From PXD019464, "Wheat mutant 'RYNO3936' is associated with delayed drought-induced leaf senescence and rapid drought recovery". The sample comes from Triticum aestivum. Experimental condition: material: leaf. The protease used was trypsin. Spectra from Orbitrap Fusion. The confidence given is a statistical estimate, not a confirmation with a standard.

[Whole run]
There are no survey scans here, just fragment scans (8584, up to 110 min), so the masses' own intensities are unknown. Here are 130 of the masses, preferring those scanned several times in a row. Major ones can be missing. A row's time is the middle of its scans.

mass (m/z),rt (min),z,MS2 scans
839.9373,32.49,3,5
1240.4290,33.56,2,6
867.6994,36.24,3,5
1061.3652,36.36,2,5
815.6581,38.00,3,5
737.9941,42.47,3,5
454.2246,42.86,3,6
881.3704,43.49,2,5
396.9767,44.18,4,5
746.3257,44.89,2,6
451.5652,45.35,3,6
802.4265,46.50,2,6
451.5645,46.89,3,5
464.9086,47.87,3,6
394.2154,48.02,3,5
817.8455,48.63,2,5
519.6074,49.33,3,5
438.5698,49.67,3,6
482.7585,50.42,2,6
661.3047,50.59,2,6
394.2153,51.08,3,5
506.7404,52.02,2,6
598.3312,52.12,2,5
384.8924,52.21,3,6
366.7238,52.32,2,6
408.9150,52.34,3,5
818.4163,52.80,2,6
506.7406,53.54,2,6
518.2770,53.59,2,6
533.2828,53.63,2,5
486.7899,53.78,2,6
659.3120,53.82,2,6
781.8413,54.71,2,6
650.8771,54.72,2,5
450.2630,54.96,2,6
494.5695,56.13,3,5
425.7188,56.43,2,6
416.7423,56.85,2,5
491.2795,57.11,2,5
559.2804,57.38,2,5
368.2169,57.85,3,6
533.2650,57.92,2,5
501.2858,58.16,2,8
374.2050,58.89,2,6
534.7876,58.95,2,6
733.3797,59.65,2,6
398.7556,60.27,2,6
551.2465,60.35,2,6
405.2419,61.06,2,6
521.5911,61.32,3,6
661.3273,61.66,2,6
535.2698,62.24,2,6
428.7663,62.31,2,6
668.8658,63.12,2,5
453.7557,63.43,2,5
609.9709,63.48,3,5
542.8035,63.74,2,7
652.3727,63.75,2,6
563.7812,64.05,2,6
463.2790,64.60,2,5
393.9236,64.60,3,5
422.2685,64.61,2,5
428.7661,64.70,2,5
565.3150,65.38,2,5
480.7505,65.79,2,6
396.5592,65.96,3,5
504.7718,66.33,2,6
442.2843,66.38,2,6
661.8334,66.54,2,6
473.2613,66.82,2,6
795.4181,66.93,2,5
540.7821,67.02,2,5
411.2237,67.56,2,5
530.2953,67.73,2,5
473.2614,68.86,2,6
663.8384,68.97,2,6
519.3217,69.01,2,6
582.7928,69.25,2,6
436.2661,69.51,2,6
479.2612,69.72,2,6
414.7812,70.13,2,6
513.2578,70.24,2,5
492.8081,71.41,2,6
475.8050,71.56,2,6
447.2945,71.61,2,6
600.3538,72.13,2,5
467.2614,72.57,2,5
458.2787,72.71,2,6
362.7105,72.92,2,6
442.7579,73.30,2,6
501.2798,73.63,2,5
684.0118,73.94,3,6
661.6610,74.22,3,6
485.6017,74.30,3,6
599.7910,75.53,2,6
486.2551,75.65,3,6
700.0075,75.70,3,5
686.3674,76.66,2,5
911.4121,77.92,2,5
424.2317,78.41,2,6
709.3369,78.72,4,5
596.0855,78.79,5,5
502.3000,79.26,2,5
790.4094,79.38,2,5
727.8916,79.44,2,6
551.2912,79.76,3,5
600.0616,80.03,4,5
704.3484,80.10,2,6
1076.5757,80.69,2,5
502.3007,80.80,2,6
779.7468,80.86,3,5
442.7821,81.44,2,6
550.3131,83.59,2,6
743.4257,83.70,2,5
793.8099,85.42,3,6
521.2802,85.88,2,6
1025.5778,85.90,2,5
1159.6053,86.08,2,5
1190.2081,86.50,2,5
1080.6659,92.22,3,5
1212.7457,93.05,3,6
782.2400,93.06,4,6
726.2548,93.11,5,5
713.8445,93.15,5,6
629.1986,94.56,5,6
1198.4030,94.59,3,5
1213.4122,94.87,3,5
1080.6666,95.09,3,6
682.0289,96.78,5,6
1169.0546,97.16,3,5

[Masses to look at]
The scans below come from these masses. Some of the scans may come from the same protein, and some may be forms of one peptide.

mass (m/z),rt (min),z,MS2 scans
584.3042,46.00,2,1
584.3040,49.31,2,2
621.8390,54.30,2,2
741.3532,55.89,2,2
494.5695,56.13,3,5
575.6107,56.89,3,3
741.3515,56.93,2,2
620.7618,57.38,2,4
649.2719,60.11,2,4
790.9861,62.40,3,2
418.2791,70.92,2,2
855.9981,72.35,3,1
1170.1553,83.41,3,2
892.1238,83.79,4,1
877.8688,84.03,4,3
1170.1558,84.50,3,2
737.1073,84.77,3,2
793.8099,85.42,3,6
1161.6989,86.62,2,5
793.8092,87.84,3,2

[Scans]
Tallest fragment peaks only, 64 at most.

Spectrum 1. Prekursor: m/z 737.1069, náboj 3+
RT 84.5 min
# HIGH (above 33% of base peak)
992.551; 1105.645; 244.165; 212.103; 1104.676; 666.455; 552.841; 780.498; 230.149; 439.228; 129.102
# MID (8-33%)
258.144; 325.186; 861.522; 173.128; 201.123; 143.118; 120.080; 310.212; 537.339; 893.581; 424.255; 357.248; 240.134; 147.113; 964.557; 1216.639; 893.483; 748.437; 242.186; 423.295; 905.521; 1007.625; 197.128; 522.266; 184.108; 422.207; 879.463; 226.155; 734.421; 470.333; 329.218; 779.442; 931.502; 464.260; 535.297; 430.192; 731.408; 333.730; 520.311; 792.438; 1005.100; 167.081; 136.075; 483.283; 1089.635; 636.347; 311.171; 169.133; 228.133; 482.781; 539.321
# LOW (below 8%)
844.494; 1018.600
Top candidate: LSGVTIAHGGVIPNINPVLLPK
Confidence in the match: 99%
Source protein: Histone H2A.2.1 (P02276)
Labelled peaks: y1-18 129.102; y1 147.113; internal PV-28 169.133; a2 173.128; internal PN-28 184.108; internal PV 197.128; b2 201.123; internal PN 212.103; y2-18 226.155; internal NI 228.133; a3 230.149; b3-18 240.134; y2 244.165; b3 258.144; internal VIP 310.212; internal NPV 311.171; internal IPN 325.186; y6^2+ 333.730; y3 357.248; internal PVLL 423.295; internal VIPN 424.255; internal PNIN 439.228; y4 470.333; y10^2+ 552.841; y6 666.455; b8 779.442; y7 780.498; b10 893.483; y8 893.581; a11 964.557; b11 992.551; y20^2+ 1005.100; y9 1007.625; y10 1104.676; b12 1105.645

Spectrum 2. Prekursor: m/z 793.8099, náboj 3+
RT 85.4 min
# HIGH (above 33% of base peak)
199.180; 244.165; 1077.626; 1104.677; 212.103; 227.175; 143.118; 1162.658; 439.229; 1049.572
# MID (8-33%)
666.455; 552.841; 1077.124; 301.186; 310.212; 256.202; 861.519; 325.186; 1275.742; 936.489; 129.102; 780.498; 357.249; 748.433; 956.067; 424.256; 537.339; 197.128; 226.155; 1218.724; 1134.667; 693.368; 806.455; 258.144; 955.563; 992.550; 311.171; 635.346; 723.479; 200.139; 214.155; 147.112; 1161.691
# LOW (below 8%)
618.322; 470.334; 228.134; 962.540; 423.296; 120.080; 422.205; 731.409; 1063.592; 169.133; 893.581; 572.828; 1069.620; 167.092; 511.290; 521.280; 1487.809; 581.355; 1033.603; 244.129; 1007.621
Compared with scan 1, this peptide measures about 170.11 Da heavier. The peaks in common include scan 1's y3, y4, y6, y7, y8, y9, y10 and y10^2+. Shifted by that mass: scan 1's b10 to 1063.592 (b11 here), b11 to 1162.658 (b12 here), b12 to 1275.742 (b13 here).
Top candidate: LLSGVTIAH[Carbamidomethyl]GGVIPNINPVLLPK
Confidence in the match: 65%
Source protein: Histone H2A.2.1 (P02276), if the peptide is right
Labelled peaks: y1-18 129.102; y1 147.112; internal PV-28 169.133; internal PV 197.128; a2 199.180; internal NI-28 200.139; internal PN 212.103; y2-18 226.155; b2 227.175; internal NI 228.134; internal SGV 244.129; y2 244.165; internal LSG 258.144; internal VIP 310.212; internal NPV 311.171; internal IPN 325.186; y3 357.249; internal PVLL 423.296; internal VIPN 424.256; internal PNIN 439.229; y4 470.334; y10^2+ 552.841; b12-18^2+ 572.828; y6 666.455; y7 780.498; y8 893.581; y9 1007.621; y20^2+ 1033.603; b11 1063.592; y21^2+ 1077.124; y21^2+ isotope 1077.626; y10 1104.677; a12 1134.667; b12 1162.658; b13 1275.742

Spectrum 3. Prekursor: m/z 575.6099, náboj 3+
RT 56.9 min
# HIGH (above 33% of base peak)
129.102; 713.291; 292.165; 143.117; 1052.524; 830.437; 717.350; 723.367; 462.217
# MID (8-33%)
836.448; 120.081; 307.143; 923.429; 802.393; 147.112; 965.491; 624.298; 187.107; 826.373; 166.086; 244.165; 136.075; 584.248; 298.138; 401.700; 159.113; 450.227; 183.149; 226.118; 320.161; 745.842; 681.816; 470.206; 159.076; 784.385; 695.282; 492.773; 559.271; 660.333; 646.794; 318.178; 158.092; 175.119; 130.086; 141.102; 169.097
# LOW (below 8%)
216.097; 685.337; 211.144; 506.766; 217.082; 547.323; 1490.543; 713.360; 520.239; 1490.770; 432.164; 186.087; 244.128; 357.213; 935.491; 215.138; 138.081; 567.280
Top candidate: DKLKDSDPLENYC[Carbamidomethyl]K
Confidence in the match: 99%
Source protein: CP12 domain-containing protein (CAMPLR22A2D_LOCUS301, A0A9R1ENE3)
Labelled peaks: y1-18 129.102; y1-17 130.086; imm Y 136.075; y1 147.112; b2-18 226.118; b2 244.128; y2 307.143; b3 357.213; b7^2+ 401.700; b8^2+ 450.227; y7^2+ 462.217; y3 470.206; b9^2+ 506.766; internal LENY 520.239; y4 584.248; y5-18 695.282; y5 713.291; b7-18 784.385; b7 802.393; y6 826.373; y7 923.429

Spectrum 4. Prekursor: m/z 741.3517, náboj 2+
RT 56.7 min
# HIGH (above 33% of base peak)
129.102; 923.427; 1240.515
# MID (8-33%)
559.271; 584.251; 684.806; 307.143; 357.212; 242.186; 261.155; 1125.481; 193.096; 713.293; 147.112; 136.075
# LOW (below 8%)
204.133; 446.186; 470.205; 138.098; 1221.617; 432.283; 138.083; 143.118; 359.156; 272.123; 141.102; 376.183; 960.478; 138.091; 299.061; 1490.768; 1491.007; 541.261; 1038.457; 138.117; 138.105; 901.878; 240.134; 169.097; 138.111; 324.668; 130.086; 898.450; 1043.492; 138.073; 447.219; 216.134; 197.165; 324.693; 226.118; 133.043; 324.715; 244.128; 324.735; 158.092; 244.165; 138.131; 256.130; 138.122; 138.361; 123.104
Compared with scan 3, this peptide measures about 243.12 Da lighter. Recurring here: scan 3's y1, y2, y3, y4, y5 and y7. Shifted by that mass: scan 3's b7 to 559.271 (b5 here).
Top candidate: LKDSDPLENYC[Carbamidomethyl]K
Confidence in the match: 99%
Source protein: CP12 domain-containing protein (CAMPLR22A2D_LOCUS301, A0A9R1ENE3)
Labelled peaks: y1-18 129.102; y1-17 130.086; imm C(cam) 133.043; imm Y 136.075; y1 147.112; internal KD-28 216.134; b2 242.186; internal KD 244.128; y2 307.143; b3 357.212; internal KDSD 446.186; y3 470.205; b5-18 541.261; b5 559.271; y4 584.251; y11^2+ 684.806; y5 713.293; b8 898.450; y7 923.427; y8 1038.457; y9 1125.481; y10 1240.515

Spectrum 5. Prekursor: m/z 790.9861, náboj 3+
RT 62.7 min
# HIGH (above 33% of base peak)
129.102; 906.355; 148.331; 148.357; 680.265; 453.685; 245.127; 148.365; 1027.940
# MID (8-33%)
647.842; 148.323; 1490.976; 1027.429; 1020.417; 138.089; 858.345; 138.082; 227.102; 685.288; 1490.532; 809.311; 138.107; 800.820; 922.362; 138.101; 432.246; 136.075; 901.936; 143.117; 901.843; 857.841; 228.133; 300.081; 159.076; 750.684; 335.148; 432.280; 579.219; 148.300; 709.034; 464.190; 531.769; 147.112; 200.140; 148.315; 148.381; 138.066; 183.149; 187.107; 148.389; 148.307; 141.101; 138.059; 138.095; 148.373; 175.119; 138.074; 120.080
Top candidate: DSDPLENYC[Carbamidomethyl]KENPETDEC[Carbamidomethyl]R
Confidence in the match: 99%
Source protein: CP12 domain-containing protein (CAMPLR22A2D_LOCUS301, A0A9R1ENE3)
Labelled peaks: imm Y 136.075; y1 175.119; b3-18 300.081; y2 335.148; y7^2+ 453.685; y3 464.190; y4 579.219; y5 680.265; y16^3+ 685.288; y12^2+ 800.820; y6 809.311; y13^2+ 857.841; y13^2+ isotope 858.345; y7 906.355; y14^2+ 922.362; y16^2+ 1027.429

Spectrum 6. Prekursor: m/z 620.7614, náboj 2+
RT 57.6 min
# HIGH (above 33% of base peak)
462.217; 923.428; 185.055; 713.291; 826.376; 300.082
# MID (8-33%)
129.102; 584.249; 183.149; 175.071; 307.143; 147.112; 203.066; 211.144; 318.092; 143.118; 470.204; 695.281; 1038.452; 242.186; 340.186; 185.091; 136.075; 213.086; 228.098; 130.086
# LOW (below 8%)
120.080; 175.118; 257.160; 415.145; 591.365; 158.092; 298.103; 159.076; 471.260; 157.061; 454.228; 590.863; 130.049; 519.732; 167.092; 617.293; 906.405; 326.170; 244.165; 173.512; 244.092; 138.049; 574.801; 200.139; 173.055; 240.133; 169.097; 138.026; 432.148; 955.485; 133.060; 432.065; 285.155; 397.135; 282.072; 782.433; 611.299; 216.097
Compared with scan 4, this peptide measures about 241.18 Da lighter. The peaks in common include that scan's y1, y2, y3, y4, y5, y7 and y8. Shifted by that mass: scan 4's b5 to 318.092 (b3 here).
Top candidate: DSDPLENYC[Carbamidomethyl]K
Confidence in the match: 99%
Source protein: CP12 domain-containing protein (CAMPLR22A2D_LOCUS301, A0A9R1ENE3)
Labelled peaks: y1-18 129.102; y1-17 130.086; imm Y 136.075; y1 147.112; a2 175.071; internal PL-28 183.149; b2-18 185.055; internal DP-28 185.091; b2 203.066; internal PL 211.144; internal DP 213.086; internal EN-28 216.097; internal EN 244.092; b3-18 300.082; y2 307.143; b3 318.092; internal DPL 326.170; internal PLE 340.186; b4-18 397.135; b4 415.145; internal PLEN 454.228; y7^2+ 462.217; y3 470.204; y8^2+ 519.732; y4 584.249; internal PLENY 617.293; y5-18 695.281; y5 713.291; y6 826.376; y7-17 906.405; y7 923.428; y8 1038.452

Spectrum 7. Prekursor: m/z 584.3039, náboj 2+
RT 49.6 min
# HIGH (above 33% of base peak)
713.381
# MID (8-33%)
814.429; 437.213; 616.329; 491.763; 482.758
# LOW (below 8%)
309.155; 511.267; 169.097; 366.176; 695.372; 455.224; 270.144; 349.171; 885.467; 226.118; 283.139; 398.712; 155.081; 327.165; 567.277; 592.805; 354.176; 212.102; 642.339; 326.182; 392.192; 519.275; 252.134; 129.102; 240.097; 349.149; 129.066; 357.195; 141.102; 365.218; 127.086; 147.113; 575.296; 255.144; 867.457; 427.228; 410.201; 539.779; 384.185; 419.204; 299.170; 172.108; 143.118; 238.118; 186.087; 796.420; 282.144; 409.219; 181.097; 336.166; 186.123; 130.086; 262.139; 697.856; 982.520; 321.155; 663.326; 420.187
Top candidate: AGGPATPPGISDK
Confidence in the match: 99%
Source protein: CP12 domain-containing protein (CAMPLR22A2D_LOCUS301, A0A9R1ENE3)
Labelled peaks: internal GP-28 127.086; b2 129.066; y1-18 129.102; y1-17 130.086; internal PA-28 141.102; y1 147.113; internal GP 155.081; internal PA 169.097; b3 186.087; internal GGP 212.102; internal GPA 226.118; internal PPG 252.134; a4 255.144; y2 262.139; internal PAT 270.144; b4 283.139; a5 326.182; internal GPAT 327.165; b5-18 336.166; y3 349.171; b5 354.176; y7^2+ 357.195; internal PPGI 365.218; y8-18^2+ 398.712; a6 427.228; b6-18 437.213; b6 455.224; y10-18^2+ 482.758; y10^2+ 491.763; y11-18^2+ 511.267; y5 519.275; y12-18^2+ 539.779; internal PPGISD 567.277; p-18^2+ 575.296; y6 616.329; y7-18 695.372; y7 713.381; y8-18 796.420; y8 814.429; y9-18 867.457; y9 885.467; y10 982.520

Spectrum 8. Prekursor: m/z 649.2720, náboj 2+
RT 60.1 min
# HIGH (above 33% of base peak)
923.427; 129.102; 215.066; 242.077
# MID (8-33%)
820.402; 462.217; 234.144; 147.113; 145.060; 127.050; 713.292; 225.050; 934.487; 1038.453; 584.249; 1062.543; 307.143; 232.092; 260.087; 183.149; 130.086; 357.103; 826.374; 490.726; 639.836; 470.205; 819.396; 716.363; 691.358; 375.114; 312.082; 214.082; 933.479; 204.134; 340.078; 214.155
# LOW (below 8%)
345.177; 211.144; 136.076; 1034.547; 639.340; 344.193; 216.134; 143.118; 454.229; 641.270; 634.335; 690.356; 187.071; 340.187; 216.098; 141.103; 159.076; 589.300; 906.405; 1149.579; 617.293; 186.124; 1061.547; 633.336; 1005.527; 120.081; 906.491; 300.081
Relative to scan 6, this peptide measures about 57.02 Da heavier. Recurring here: scan 6's y2, y3, y4, y5, y6, y7, y7^2+ and y8. Shifted by that mass: scan 6's b2 to 260.087, b3 to 375.114.
Top candidate: [Carbamidomethyl]-DSDPLENYC[Carbamidomethyl]K
Confidence in the match: 65%
Alternatives: D[Carbamidomethyl]SDPLENYC[Carbamidomethyl]K - 10%
Same sequence; the site is what is uncertain.
Source protein: CP12 domain-containing protein (CAMPLR22A2D_LOCUS301, A0A9R1ENE3), if the peptide is right
Labelled peaks (first sequence): y1-18 129.102; y1-17 130.086; imm Y 136.076; a1 145.060; y1 147.113; internal PL-28 183.149; internal PL 211.144; a2 232.092; b2-18 242.077; b2 260.087; y2 307.143; internal PLE 340.187; b3-18 357.103; b3 375.114; internal PLEN 454.229; y7^2+ 462.217; y3 470.205; y4 584.249; internal PLENY 617.293; y5 713.292; y6 826.374; y7-17 906.405; y7 923.427; y8 1038.453

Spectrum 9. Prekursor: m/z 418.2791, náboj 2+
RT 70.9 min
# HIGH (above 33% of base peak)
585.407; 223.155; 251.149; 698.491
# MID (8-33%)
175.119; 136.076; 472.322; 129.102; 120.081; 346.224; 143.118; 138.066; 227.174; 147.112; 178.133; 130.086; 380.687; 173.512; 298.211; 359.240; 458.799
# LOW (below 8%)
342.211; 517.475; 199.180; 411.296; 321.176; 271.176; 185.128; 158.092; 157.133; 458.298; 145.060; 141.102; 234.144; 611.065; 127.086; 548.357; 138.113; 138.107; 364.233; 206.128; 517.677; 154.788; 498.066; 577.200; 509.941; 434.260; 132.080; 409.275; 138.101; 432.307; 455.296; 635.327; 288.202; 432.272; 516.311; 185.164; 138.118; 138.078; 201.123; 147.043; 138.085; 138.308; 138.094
Top candidate: HLLLAIR
Confidence in the match: 99%
Source protein: Histone H2A.2.1 (P02276)
Labelled peaks: internal LA-28 157.133; y1-17 158.092; y1 175.119; internal LA 185.128; internal LL-28 199.180; a2 223.155; internal LL 227.174; b2 251.149; y2-17 271.176; y2 288.202; internal LLA 298.211; y3-17 342.211; b3-18 346.224; y3 359.240; b3 364.233; p-18^2+ 409.275; internal LLLA 411.296; y4-17 455.296; y4 472.322; b5 548.357; y5 585.407; y6 698.491

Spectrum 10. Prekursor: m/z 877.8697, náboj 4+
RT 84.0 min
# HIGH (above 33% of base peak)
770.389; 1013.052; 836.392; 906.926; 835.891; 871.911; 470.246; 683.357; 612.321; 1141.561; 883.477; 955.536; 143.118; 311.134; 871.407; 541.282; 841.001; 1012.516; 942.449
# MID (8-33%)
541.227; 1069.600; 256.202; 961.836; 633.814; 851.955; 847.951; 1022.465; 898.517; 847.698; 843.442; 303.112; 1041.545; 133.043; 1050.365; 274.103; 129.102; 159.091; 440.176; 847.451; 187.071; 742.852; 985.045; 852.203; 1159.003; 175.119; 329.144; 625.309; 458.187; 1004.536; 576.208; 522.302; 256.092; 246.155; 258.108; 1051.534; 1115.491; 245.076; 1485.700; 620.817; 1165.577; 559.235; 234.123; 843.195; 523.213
Top candidate: EAQETC[Carbamidomethyl]SEDAASGEC[Carbamidomethyl]AAAWDEVEELSAAASHAR
Confidence in the match: 99%
Source protein: CP12 domain-containing protein (CAMPLR22A2D_LOCUS301, A0A9R1ENE3)
Labelled peaks: imm C(cam) 133.043; imm W 159.091; y1 175.119; internal DA 187.071; internal ED 245.076; y2 246.155; internal SGE-18 256.092; internal QE 258.108; internal SGE 274.103; internal C[Carbamidomethyl]AA 303.112; b3-18 311.134; b3 329.144; b4-18 440.176; b4 458.187; y4 470.246; b5-18 541.227; y5 541.282; b5 559.235; y6 612.321; y12^2+ 620.817; y7 683.357; y14^2+ 742.852; y8 770.389; y15^2+ 835.891; y15^2+ isotope 836.392; y16^2+ 871.407; y16^2+ isotope 871.911; y9 883.477; y17^2+ 906.926; y18^2+ 942.449; y10 1012.516; y19^2+ 1022.465; b9 1050.365; y21^2+ 1115.491; y11 1141.561; y22^2+ 1159.003

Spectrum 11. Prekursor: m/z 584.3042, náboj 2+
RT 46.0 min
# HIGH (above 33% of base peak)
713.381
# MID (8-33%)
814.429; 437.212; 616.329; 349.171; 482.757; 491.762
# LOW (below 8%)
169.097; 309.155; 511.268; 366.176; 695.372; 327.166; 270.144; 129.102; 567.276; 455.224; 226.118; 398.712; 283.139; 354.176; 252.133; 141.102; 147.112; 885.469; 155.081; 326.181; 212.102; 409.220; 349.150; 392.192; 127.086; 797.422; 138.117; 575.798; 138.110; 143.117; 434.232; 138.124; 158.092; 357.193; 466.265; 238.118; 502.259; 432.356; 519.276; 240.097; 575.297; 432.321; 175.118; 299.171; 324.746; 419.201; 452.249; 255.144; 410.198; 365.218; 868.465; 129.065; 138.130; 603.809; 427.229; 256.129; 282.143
The same precursor as scan 7, but 4 min earlier. The peaks in common include scan 7's y3, y5, y6, y7, y7^2+, y8, y9 and y10^2+.
Top candidate: AGGPATPPGISDK
Confidence in the match: 99%
Source protein: CP12 domain-containing protein (CAMPLR22A2D_LOCUS301, A0A9R1ENE3)
Labelled peaks: internal GP-28 127.086; b2 129.065; y1-18 129.102; internal PA-28 141.102; y1 147.112; internal GP 155.081; a3 158.092; internal PA 169.097; internal GGP 212.102; internal GPA 226.118; internal PPG 252.133; a4 255.144; internal PAT 270.144; b4 283.139; a5 326.181; internal GPAT 327.166; y3 349.171; b5 354.176; y7^2+ 357.193; internal PPGI 365.218; y8-18^2+ 398.712; a6 427.229; y9-18^2+ 434.232; b6-18 437.212; internal PPGIS 452.249; b6 455.224; y10-18^2+ 482.757; y10^2+ 491.762; y11-18^2+ 511.268; y5 519.276; internal PPGISD 567.276; p-18^2+ 575.297; y6 616.329; y7-18 695.372; y7 713.381; y8 814.429; y9 885.469

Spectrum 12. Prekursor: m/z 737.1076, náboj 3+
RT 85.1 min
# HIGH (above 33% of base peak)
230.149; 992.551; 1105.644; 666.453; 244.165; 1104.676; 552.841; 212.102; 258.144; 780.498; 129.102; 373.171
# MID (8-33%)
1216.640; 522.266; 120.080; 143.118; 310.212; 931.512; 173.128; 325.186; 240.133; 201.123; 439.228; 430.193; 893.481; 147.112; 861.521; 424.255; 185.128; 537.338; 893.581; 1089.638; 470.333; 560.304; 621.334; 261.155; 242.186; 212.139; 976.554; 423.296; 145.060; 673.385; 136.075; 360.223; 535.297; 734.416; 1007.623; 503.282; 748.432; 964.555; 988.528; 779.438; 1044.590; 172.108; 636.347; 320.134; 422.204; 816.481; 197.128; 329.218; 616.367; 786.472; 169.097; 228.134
Same precursor as scan 1. The peaks in common include scan 1's y2, y4, y6, y7, y8, y9, y10 and y10^2+.
Top candidate: LSGVTIAHGGVIPNINPVLLPK
Confidence in the match: 99%
Source protein: Histone H2A.2.1 (P02276)
Labelled peaks: y1-18 129.102; internal SG 145.060; y1 147.112; a2 173.128; internal IA 185.128; internal PV 197.128; b2 201.123; internal PN 212.102; internal NI 228.134; a3 230.149; b3-18 240.133; y2 244.165; b3 258.144; internal VIP 310.212; internal IPN 325.186; internal PVLL 423.296; internal VIPN 424.255; internal PNIN 439.228; y4 470.333; y10^2+ 552.841; y6 666.453; b8 779.438; y7 780.498; b10 893.481; y8 893.581; a11 964.555; b11 992.551; y9 1007.623; y10 1104.676; b12 1105.644

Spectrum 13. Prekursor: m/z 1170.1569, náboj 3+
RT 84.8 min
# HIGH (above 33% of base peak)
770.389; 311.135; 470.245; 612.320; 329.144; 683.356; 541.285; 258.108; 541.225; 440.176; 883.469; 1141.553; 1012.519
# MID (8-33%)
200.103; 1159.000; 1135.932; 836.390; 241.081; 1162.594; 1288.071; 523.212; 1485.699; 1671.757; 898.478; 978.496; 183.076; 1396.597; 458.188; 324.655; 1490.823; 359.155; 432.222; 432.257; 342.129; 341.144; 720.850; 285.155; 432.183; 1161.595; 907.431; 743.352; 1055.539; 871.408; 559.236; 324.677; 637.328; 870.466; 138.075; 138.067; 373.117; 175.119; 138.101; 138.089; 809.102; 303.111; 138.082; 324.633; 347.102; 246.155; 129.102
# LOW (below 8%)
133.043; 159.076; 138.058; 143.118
The same neutral mass as scan 10, in a different charge state. Recurring here: that scan's y6, y7, y8, y9, y10, y11, y16^2+ and y22^2+.
Top candidate: EAQETC[Carbamidomethyl]SEDAASGEC[Carbamidomethyl]AAAWDEVEELSAAASHAR
Confidence in the match: 90%
Source protein: CP12 domain-containing protein (CAMPLR22A2D_LOCUS301, A0A9R1ENE3)
Labelled peaks: imm C(cam) 133.043; internal AS 159.076; y1 175.119; b2-18 183.076; internal AQ 200.103; y2 246.155; internal QE 258.108; internal C[Carbamidomethyl]AA 303.111; b3-18 311.135; b3 329.144; internal QET-18 341.144; internal GEC[Carbamidomethyl] 347.102; internal QET 359.155; b4-18 440.176; b4 458.188; y4 470.245; b5-18 541.225; y5 541.285; b5 559.236; y6 612.320; y7 683.356; y8 770.389; y16^2+ 871.408; y9 883.469; y10 1012.519; y11 1141.553; y22^2+ 1159.000
Apparently also in the isolation window: VGQAIDKDDLAAAGDVLGPASDAPWVQNVNAAFSK, 3+, precursor 1170.92. Ions: b3 285.155; y6 637.328; y9 978.496; b10 1055.539

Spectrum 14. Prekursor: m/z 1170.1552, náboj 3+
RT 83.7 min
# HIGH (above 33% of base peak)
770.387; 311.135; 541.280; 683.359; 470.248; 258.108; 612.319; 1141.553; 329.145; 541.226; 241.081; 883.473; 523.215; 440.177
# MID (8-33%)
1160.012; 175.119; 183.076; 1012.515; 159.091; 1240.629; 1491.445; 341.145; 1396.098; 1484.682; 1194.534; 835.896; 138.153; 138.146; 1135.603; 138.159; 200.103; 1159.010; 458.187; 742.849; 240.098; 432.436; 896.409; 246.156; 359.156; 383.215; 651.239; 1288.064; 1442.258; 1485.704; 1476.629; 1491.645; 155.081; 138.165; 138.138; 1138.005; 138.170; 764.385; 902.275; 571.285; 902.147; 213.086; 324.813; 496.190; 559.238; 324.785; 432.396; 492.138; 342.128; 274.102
The same precursor as scan 13. The peaks in common include scan 13's y5, y6, y7, y8, y9, y10, y11 and y22^2+.
Top candidate: EAQETC[Carbamidomethyl]SEDAASGEC[Carbamidomethyl]AAAWDEVEELSAAASHAR
Confidence in the match: 95%
Source protein: CP12 domain-containing protein (CAMPLR22A2D_LOCUS301, A0A9R1ENE3)
Labelled peaks: imm W 159.091; y1 175.119; b2-18 183.076; internal AQ 200.103; internal QE-18 240.098; y2 246.156; internal QE 258.108; internal SGE 274.102; b3-18 311.135; b3 329.145; internal QET-18 341.145; internal QET 359.156; y3 383.215; b4-18 440.177; b4 458.187; y4 470.248; internal C[Carbamidomethyl]SED 492.138; b5-18 541.226; y5 541.280; b5 559.238; y11^2+ 571.285; y6 612.319; y7 683.359; y14^2+ 742.849; y8 770.387; y15^2+ 835.896; y9 883.473; y10 1012.515; y11 1141.553; y22^2+ 1159.010; y23^2+ 1194.534; y12 1240.629; y14 1484.682

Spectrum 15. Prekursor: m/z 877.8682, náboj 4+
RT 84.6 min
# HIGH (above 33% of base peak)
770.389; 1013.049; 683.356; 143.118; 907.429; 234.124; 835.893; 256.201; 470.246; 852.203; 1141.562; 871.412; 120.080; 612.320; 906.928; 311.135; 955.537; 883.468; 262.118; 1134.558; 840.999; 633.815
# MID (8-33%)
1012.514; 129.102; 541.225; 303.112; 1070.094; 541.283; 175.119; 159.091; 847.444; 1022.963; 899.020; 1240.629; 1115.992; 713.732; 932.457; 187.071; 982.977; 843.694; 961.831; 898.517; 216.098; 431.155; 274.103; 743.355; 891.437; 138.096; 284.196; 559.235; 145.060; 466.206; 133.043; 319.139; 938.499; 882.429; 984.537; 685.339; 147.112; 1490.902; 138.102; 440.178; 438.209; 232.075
The same neutral mass as scan 14, in a different charge state. Shared peaks include scan 14's y6, y7, y8, y9, y10, y11, y12 and y15^2+.
Top candidate: EAQETC[Carbamidomethyl]SEDAASGEC[Carbamidomethyl]AAAWDEVEELSAAASHAR
Confidence in the match: 90%
Source protein: CP12 domain-containing protein (CAMPLR22A2D_LOCUS301, A0A9R1ENE3)
Labelled peaks: imm C(cam) 133.043; imm W 159.091; y1 175.119; internal ASG 216.098; internal SGE 274.103; internal C[Carbamidomethyl]AA 303.112; b3-18 311.135; internal WDE 431.155; b4-18 440.178; y4 470.246; b5-18 541.225; y5 541.283; b5 559.235; y6 612.320; y7 683.356; y13^2+ 685.339; y8 770.389; y15^2+ 835.893; y16^2+ 871.412; y9 883.468; y17^2+ 906.928; y17^2+ isotope 907.429; y10 1012.514; y11 1141.562; y12 1240.629

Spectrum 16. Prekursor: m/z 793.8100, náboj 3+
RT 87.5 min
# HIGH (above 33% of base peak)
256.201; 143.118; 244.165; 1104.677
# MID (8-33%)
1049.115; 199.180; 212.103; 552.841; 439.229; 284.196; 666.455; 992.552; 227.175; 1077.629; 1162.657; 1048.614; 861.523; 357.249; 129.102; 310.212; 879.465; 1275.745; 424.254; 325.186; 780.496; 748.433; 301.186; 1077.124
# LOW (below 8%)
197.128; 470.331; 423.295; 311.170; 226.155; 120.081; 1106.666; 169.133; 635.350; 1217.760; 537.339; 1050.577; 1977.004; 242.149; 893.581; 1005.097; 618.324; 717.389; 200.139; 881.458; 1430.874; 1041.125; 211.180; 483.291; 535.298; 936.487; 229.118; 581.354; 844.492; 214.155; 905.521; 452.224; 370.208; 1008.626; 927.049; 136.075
Against scan 12, the neutral mass is about 170.11 Da heavier. Shared peaks include that scan's y2, y4, y6, y7, y8, y10 and y10^2+. Moved by the same mass: scan 12's b11 to 1162.657 (b12 here), b12 to 1275.745 (b13 here).
Top candidate: [Carbamidomethyl]-LLSGVTIAHGGVIPNINPVLLPK
Confidence in the match: 55%
Source protein: Histone H2A.2.1 (P02276), if the peptide is right
Labelled peaks: y1-18 129.102; a1 143.118; internal PV-28 169.133; internal PV 197.128; internal LL-28 199.180; internal PN 212.103; y2-18 226.155; internal LL 227.175; y2 244.165; a2 256.201; b2 284.196; internal VIP 310.212; internal NPV 311.170; internal IPN 325.186; y3 357.249; internal PVLL 423.295; internal VIPN 424.254; internal PNIN 439.229; y4 470.331; y10^2+ 552.841; internal PNINPV 635.350; y6 666.455; y7 780.496; y8 893.581; y18^2+ 927.049; y20^2+ 1005.097; y21^2+ 1048.614; y21^2+ isotope 1049.115; y10 1104.677; b12 1162.657; y11 1217.760; b13 1275.745; y14 1430.874

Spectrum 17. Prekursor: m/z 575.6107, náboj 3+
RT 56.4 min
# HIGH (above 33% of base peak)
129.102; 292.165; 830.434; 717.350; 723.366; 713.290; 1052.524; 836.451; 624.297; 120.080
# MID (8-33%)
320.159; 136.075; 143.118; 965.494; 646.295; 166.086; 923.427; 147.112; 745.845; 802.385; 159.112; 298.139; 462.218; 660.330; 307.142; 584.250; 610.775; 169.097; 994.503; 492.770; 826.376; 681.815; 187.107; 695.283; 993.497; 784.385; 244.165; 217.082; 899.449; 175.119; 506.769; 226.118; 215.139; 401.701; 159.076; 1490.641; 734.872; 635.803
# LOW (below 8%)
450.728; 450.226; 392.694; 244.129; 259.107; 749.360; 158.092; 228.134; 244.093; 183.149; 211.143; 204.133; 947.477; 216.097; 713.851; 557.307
The same precursor as scan 3. The peaks in common include that scan's b9^2+, y1, y2, y4, y5, y6, y7 and y7^2+.
Top candidate: DKLKDSDPLENYC[Carbamidomethyl]K
Confidence in the match: 99%
Source protein: CP12 domain-containing protein (CAMPLR22A2D_LOCUS301, A0A9R1ENE3)
Labelled peaks: y1-18 129.102; imm Y 136.075; y1 147.112; b2-18 226.118; b2 244.129; y2 307.142; b7-18^2+ 392.694; b7^2+ 401.701; b8^2+ 450.226; b8^2+ isotope 450.728; y7^2+ 462.218; b9^2+ 506.769; y4 584.250; y5-18 695.283; y5 713.290; b7-18 784.385; y6 826.376; b8 899.449; y7 923.427

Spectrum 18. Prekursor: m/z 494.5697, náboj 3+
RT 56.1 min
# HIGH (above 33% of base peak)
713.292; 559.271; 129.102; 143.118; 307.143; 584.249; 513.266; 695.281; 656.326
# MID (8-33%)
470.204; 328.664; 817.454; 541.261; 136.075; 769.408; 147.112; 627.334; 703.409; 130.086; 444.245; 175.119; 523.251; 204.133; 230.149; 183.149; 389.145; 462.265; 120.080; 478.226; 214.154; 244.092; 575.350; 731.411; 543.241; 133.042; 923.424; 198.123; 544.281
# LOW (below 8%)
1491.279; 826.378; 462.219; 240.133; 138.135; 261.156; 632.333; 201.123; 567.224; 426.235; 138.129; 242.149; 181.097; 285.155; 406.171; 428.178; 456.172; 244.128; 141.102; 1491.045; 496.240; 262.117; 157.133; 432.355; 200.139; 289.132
The same neutral mass as scan 4, at another charge. Shared peaks include scan 4's b5, y1, y2, y3, y4, y5 and y7.
Top candidate: LKDSDPLENYC[Carbamidomethyl]K
Confidence in the match: 99%
Source protein: CP12 domain-containing protein (CAMPLR22A2D_LOCUS301, A0A9R1ENE3)
Labelled peaks: y1-18 129.102; y1-17 130.086; imm C(cam) 133.042; imm Y 136.075; y1 147.112; internal EN 244.092; internal KD 244.128; y2-18 289.132; y2 307.143; b6^2+ 328.664; b4-18 426.235; b4 444.245; y7^2+ 462.219; y3 470.204; b5-18 541.261; b5 559.271; y4-17 567.224; y4 584.249; b6 656.326; y5-18 695.281; y5 713.292; b7 769.408; y6 826.378; y7 923.424

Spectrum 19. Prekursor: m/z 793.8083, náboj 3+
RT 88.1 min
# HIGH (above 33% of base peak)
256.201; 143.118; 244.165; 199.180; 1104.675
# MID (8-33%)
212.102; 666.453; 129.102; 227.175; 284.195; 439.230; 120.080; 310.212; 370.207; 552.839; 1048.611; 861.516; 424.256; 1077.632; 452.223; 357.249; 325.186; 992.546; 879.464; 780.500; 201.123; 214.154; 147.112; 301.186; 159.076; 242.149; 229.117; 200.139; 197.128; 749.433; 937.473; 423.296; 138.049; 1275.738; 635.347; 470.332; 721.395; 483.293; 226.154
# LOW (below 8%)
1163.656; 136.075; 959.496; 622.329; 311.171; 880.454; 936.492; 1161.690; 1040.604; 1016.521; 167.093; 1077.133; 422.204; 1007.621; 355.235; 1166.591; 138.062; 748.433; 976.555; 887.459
Top candidate: [Carbamidomethyl]-LLSGVTIAHGGVIPNINPVLLPK
Confidence in the match: 30%
Source protein: Histone H2A.2.1 (P02276), if the peptide is right
Labelled peaks: y1-18 129.102; a1 143.118; y1 147.112; internal PV 197.128; internal LL-28 199.180; internal LS 201.123; internal PN 212.102; y2-18 226.154; internal LL 227.175; y2 244.165; a2 256.201; b2 284.195; internal VIP 310.212; internal NPV 311.171; internal IPN 325.186; y3 357.249; internal PVLL 423.296; internal VIPN 424.256; internal PNIN 439.230; y4 470.332; y10^2+ 552.839; internal PNINPV 635.347; y6 666.453; y7 780.500; y9 1007.621; y21^2+ 1048.611; y10 1104.675; b13 1275.738

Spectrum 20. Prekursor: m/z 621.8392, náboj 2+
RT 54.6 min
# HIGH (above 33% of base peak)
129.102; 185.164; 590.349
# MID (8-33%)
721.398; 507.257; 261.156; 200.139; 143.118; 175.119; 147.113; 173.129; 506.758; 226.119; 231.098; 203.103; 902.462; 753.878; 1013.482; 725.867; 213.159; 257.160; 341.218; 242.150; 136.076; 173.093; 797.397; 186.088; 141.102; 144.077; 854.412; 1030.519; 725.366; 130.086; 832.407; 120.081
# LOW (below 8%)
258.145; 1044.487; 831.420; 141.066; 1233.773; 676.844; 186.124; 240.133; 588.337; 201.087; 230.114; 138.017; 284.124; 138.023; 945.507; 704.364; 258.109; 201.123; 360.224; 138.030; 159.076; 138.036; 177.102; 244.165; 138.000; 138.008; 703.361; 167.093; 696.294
Top candidate: VLQAQDDLVNK
Confidence in the match: 99%
Source protein: Vacuolar ATP synthase subunit E (LOC123070264, A0A3B6FRW4)
Labelled peaks: y1-18 129.102; y1-17 130.086; y1 147.113; a2 185.164; b2 213.159; y2 261.156; b3 341.218; y3 360.224; y9-18^2+ 506.758; y5 588.337; y6 703.361; y7 831.420; y8 902.462; y9-17 1013.482; y9 1030.519

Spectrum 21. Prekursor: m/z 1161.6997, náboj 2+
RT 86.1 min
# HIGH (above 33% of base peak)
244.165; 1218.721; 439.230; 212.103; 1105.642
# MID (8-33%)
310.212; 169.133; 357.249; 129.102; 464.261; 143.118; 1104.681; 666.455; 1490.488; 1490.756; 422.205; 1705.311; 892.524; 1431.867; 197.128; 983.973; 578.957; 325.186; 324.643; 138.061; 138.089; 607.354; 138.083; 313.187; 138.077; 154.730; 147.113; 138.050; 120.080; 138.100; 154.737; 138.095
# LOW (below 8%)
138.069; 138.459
Compared with scan 12, the neutral mass is about 113.08 Da heavier. Recurring here: scan 12's y1, y2, y6 and y10. Moved by the same mass: scan 12's b8 to 892.524 (b9 here), b11 to 1105.642 (b12 here), b12 to 1218.721 (b13 here).
Top candidate: LLSGVTIAHGGVIPNINPVLLPK
Confidence in the match: 90%
Source protein: Histone H2A.2.1 (P02276)
Labelled peaks: y1-18 129.102; y1 147.113; y2 244.165; internal VIP 310.212; internal IPN 325.186; y3 357.249; internal PNIN 439.230; y6 666.455; b9 892.524; y10 1104.681; b12 1105.642; b13 1218.721

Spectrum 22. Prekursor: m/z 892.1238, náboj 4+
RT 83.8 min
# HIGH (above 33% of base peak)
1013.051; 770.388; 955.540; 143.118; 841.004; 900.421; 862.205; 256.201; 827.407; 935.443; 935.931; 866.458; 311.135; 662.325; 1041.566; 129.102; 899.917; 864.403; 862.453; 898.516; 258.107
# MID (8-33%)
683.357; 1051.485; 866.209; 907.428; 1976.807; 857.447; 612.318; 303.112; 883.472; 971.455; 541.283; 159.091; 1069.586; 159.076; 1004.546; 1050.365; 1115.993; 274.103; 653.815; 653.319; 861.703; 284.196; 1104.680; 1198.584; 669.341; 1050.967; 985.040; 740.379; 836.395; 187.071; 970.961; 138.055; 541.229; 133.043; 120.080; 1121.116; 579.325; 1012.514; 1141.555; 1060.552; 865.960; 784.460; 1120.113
Top candidate: EAQETC[Carbamidomethyl]SEDAASGEC[Carbamidomethyl]AAAWDE[Carbamidomethyl]VEELSAAASHAR
Confidence in the match: 15%
Alternatives: EAQETC[Carbamidomethyl]SEDAASGEC[Carbamidomethyl]AAAWD[Carbamidomethyl]EVEELSAAASHAR - 15%; EAQETC[Carbamidomethyl]SEDAASGEC[Carbamidomethyl]AAAWDEVE[Carbamidomethyl]ELSAAASHAR - 10%
Same sequence; the site is what is uncertain.
Source protein: CP12 domain-containing protein (CAMPLR22A2D_LOCUS301, A0A9R1ENE3), if the peptide is right
Labelled peaks (first sequence): imm C(cam) 133.043; imm W 159.091; internal DAA 258.107; internal SGE 274.103; internal C[Carbamidomethyl]AA 303.112; b3-18 311.135; b5-18 541.229; y5 541.283; y6 612.318; y7 683.357; y8 770.388; y15^2+ 864.403; y9 883.472; y16^2+ 899.917; y16^2+ isotope 900.421; y17^2+ 935.443; y18^2+ 970.961; y18^2+ isotope 971.455; y10 1012.514; b9 1050.365; y19^2+ 1050.967; y11 1141.555

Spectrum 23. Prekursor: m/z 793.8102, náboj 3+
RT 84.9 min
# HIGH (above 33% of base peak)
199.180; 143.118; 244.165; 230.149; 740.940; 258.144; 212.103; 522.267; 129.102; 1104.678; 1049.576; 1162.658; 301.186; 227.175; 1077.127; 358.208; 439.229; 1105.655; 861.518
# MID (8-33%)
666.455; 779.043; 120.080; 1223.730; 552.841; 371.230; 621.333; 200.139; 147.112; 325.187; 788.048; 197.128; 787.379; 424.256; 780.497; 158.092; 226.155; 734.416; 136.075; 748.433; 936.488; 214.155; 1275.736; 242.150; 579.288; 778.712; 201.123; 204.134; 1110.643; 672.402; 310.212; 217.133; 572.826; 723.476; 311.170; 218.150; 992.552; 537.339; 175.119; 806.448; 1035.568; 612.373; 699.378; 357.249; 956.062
Top candidate: LLSGVTIAH[Carbamidomethyl]GGVIPNINPVLLPK
Confidence in the match: 35%
Source protein: Histone H2A.2.1 (P02276), if the peptide is right
Labelled peaks: y1-18 129.102; y1 147.112; a2 199.180; y2-18 226.155; b2 227.175; y2 244.165; internal LSG 258.144; internal VIP 310.212; internal NPV 311.170; internal IPN 325.187; y3 357.249; b4 371.230; internal VIPN 424.256; internal PNIN 439.229; y10^2+ 552.841; b12-18^2+ 572.826; y6 666.455; y7 780.497; y21^2+ 1077.127; y10 1104.678; b12 1162.658; b13 1275.736

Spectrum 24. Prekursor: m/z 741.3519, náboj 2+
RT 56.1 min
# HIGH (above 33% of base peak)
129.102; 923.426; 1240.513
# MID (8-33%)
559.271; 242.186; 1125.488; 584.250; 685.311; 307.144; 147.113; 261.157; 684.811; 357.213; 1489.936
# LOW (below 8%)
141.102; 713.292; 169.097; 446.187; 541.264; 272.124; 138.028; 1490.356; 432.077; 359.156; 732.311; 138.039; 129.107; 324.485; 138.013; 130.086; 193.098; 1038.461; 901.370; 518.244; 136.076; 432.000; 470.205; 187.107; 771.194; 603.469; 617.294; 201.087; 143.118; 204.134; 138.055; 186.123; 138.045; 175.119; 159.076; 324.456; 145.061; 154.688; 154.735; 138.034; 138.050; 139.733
The same precursor as scan 4. Recurring here: that scan's y3, y4, y5, y7, y8, y9, y10 and y11^2+.
Top candidate: LKDSDPLENYC[Carbamidomethyl]K
Confidence in the match: 99%
Source protein: CP12 domain-containing protein (CAMPLR22A2D_LOCUS301, A0A9R1ENE3)
Labelled peaks: y1-18 129.102; y1-17 130.086; imm Y 136.076; y1 147.113; b2 242.186; y2 307.144; b3 357.213; internal KDSD 446.187; y3 470.205; b5-18 541.264; b5 559.271; y4 584.250; internal PLENY 617.294; y11^2+ 684.811; y11^2+ isotope 685.311; y5 713.292; y7 923.426; y8 1038.461; y9 1125.488; y10 1240.513

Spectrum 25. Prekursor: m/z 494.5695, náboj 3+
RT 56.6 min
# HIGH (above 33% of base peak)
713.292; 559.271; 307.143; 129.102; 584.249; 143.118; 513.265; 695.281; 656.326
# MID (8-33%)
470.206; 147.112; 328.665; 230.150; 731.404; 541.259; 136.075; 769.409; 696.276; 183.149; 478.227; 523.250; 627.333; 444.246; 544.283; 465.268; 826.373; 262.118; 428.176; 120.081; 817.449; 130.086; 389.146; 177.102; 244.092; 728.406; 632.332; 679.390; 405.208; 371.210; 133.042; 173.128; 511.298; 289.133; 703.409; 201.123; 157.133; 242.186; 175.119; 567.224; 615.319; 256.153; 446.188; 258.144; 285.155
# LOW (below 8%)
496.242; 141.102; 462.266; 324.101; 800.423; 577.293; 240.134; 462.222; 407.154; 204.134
Same precursor as scan 18. The peaks in common include that scan's b7, y1, y2, y3, y4, y5, y6 and y7^2+.
Top candidate: LKDSDPLENYC[Carbamidomethyl]K
Confidence in the match: 99%
Source protein: CP12 domain-containing protein (CAMPLR22A2D_LOCUS301, A0A9R1ENE3)
Labelled peaks: y1-18 129.102; y1-17 130.086; imm C(cam) 133.042; imm Y 136.075; y1 147.112; b2 242.186; internal EN 244.092; y2-18 289.133; y2 307.143; internal YC[Carbamidomethyl] 324.101; b6^2+ 328.665; internal ENY-18 389.146; internal ENY 407.154; b4 444.246; internal KDSD 446.188; y7^2+ 462.222; y3 470.206; b5-18 541.259; b5 559.271; y4-17 567.224; y4 584.249; b6 656.326; y5-18 695.281; y5 713.292; b7 769.409; y6 826.373

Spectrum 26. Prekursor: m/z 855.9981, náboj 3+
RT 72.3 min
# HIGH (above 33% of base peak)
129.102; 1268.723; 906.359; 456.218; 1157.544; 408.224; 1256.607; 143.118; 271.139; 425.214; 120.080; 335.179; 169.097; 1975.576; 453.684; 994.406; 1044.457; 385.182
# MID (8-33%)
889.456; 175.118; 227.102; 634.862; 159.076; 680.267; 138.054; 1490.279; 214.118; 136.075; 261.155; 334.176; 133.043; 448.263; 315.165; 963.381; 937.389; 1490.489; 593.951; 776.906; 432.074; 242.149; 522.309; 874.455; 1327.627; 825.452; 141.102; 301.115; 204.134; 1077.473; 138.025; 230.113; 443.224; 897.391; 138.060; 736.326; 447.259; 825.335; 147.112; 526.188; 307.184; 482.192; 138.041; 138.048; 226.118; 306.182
Top candidate: no reliable match

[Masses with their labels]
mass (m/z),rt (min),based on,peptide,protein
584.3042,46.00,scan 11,AGGPATPPGISDK,CP12 domain-containing protein (A0A9R1ENE3)
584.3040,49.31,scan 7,AGGPATPPGISDK,CP12 domain-containing protein (A0A9R1ENE3)
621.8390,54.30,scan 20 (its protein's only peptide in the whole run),VLQAQDDLVNK,Vacuolar ATP synthase subunit E (A0A3B6FRW4) (rests on one peptide)
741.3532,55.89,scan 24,LKDSDPLENYC[Carbamidomethyl]K,CP12 domain-containing protein (A0A9R1ENE3)
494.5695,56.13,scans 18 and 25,LKDSDPLENYC[Carbamidomethyl]K,CP12 domain-containing protein (A0A9R1ENE3)
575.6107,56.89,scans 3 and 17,DKLKDSDPLENYC[Carbamidomethyl]K,CP12 domain-containing protein (A0A9R1ENE3)
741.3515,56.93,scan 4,LKDSDPLENYC[Carbamidomethyl]K,CP12 domain-containing protein (A0A9R1ENE3)
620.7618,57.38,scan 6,DSDPLENYC[Carbamidomethyl]K,CP12 domain-containing protein (A0A9R1ENE3)
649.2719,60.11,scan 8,[Carbamidomethyl]-DSDPLENYC[Carbamidomethyl]K (uncertain),"CP12 domain-containing protein (A0A9R1ENE3), if the peptide is right"
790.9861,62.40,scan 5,DSDPLENYC[Carbamidomethyl]KENPETDEC[Carbamidomethyl]R,CP12 domain-containing protein (A0A9R1ENE3)
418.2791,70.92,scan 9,HLLLAIR,Histone H2A.2.1 (P02276)
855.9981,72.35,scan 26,not assigned,-
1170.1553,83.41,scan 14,EAQETC[Carbamidomethyl]SEDAASGEC[Carbamidomethyl]AAAWDEVEELSAAASHAR,CP12 domain-containing protein (A0A9R1ENE3)
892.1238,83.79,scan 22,EAQETC[Carbamidomethyl]SEDAASGEC[Carbamidomethyl]AAAWDE[Carbamidomethyl]VEELSAAASHAR (only a guess),"CP12 domain-containing protein (A0A9R1ENE3), if the peptide is right"
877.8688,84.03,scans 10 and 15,EAQETC[Carbamidomethyl]SEDAASGEC[Carbamidomethyl]AAAWDEVEELSAAASHAR,CP12 domain-containing protein (A0A9R1ENE3)
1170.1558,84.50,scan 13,EAQETC[Carbamidomethyl]SEDAASGEC[Carbamidomethyl]AAAWDEVEELSAAASHAR,CP12 domain-containing protein (A0A9R1ENE3)
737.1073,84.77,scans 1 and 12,LSGVTIAHGGVIPNINPVLLPK,Histone H2A.2.1 (P02276)
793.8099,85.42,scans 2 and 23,LLSGVTIAH[Carbamidomethyl]GGVIPNINPVLLPK (uncertain),"Histone H2A.2.1 (P02276), if the peptide is right"
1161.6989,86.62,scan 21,LLSGVTIAHGGVIPNINPVLLPK,Histone H2A.2.1 (P02276)
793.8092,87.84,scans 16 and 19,[Carbamidomethyl]-LLSGVTIAHGGVIPNINPVLLPK (uncertain),"Histone H2A.2.1 (P02276), if the peptide is right"

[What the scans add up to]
- Scans 1, 9, 12 and 21: 3 peptides of Histone H2A.2.1 (P02276). These scans cover residues 89-95 and 103-125 of its 151 residues. Scans 2, 16, 19 and 23 may belong here too.
- Scans 3, 4, 5, 6, 7, 10, 11, 13, 14, 15, 17, 18, 24 and 25: 6 peptides of CP12 domain-containing protein (CAMPLR22A2D_LOCUS301, A0A9R1ENE3). These scans cover residues 48-60 and 67-122 of its 126 residues. Scans 8 and 22 may belong here too.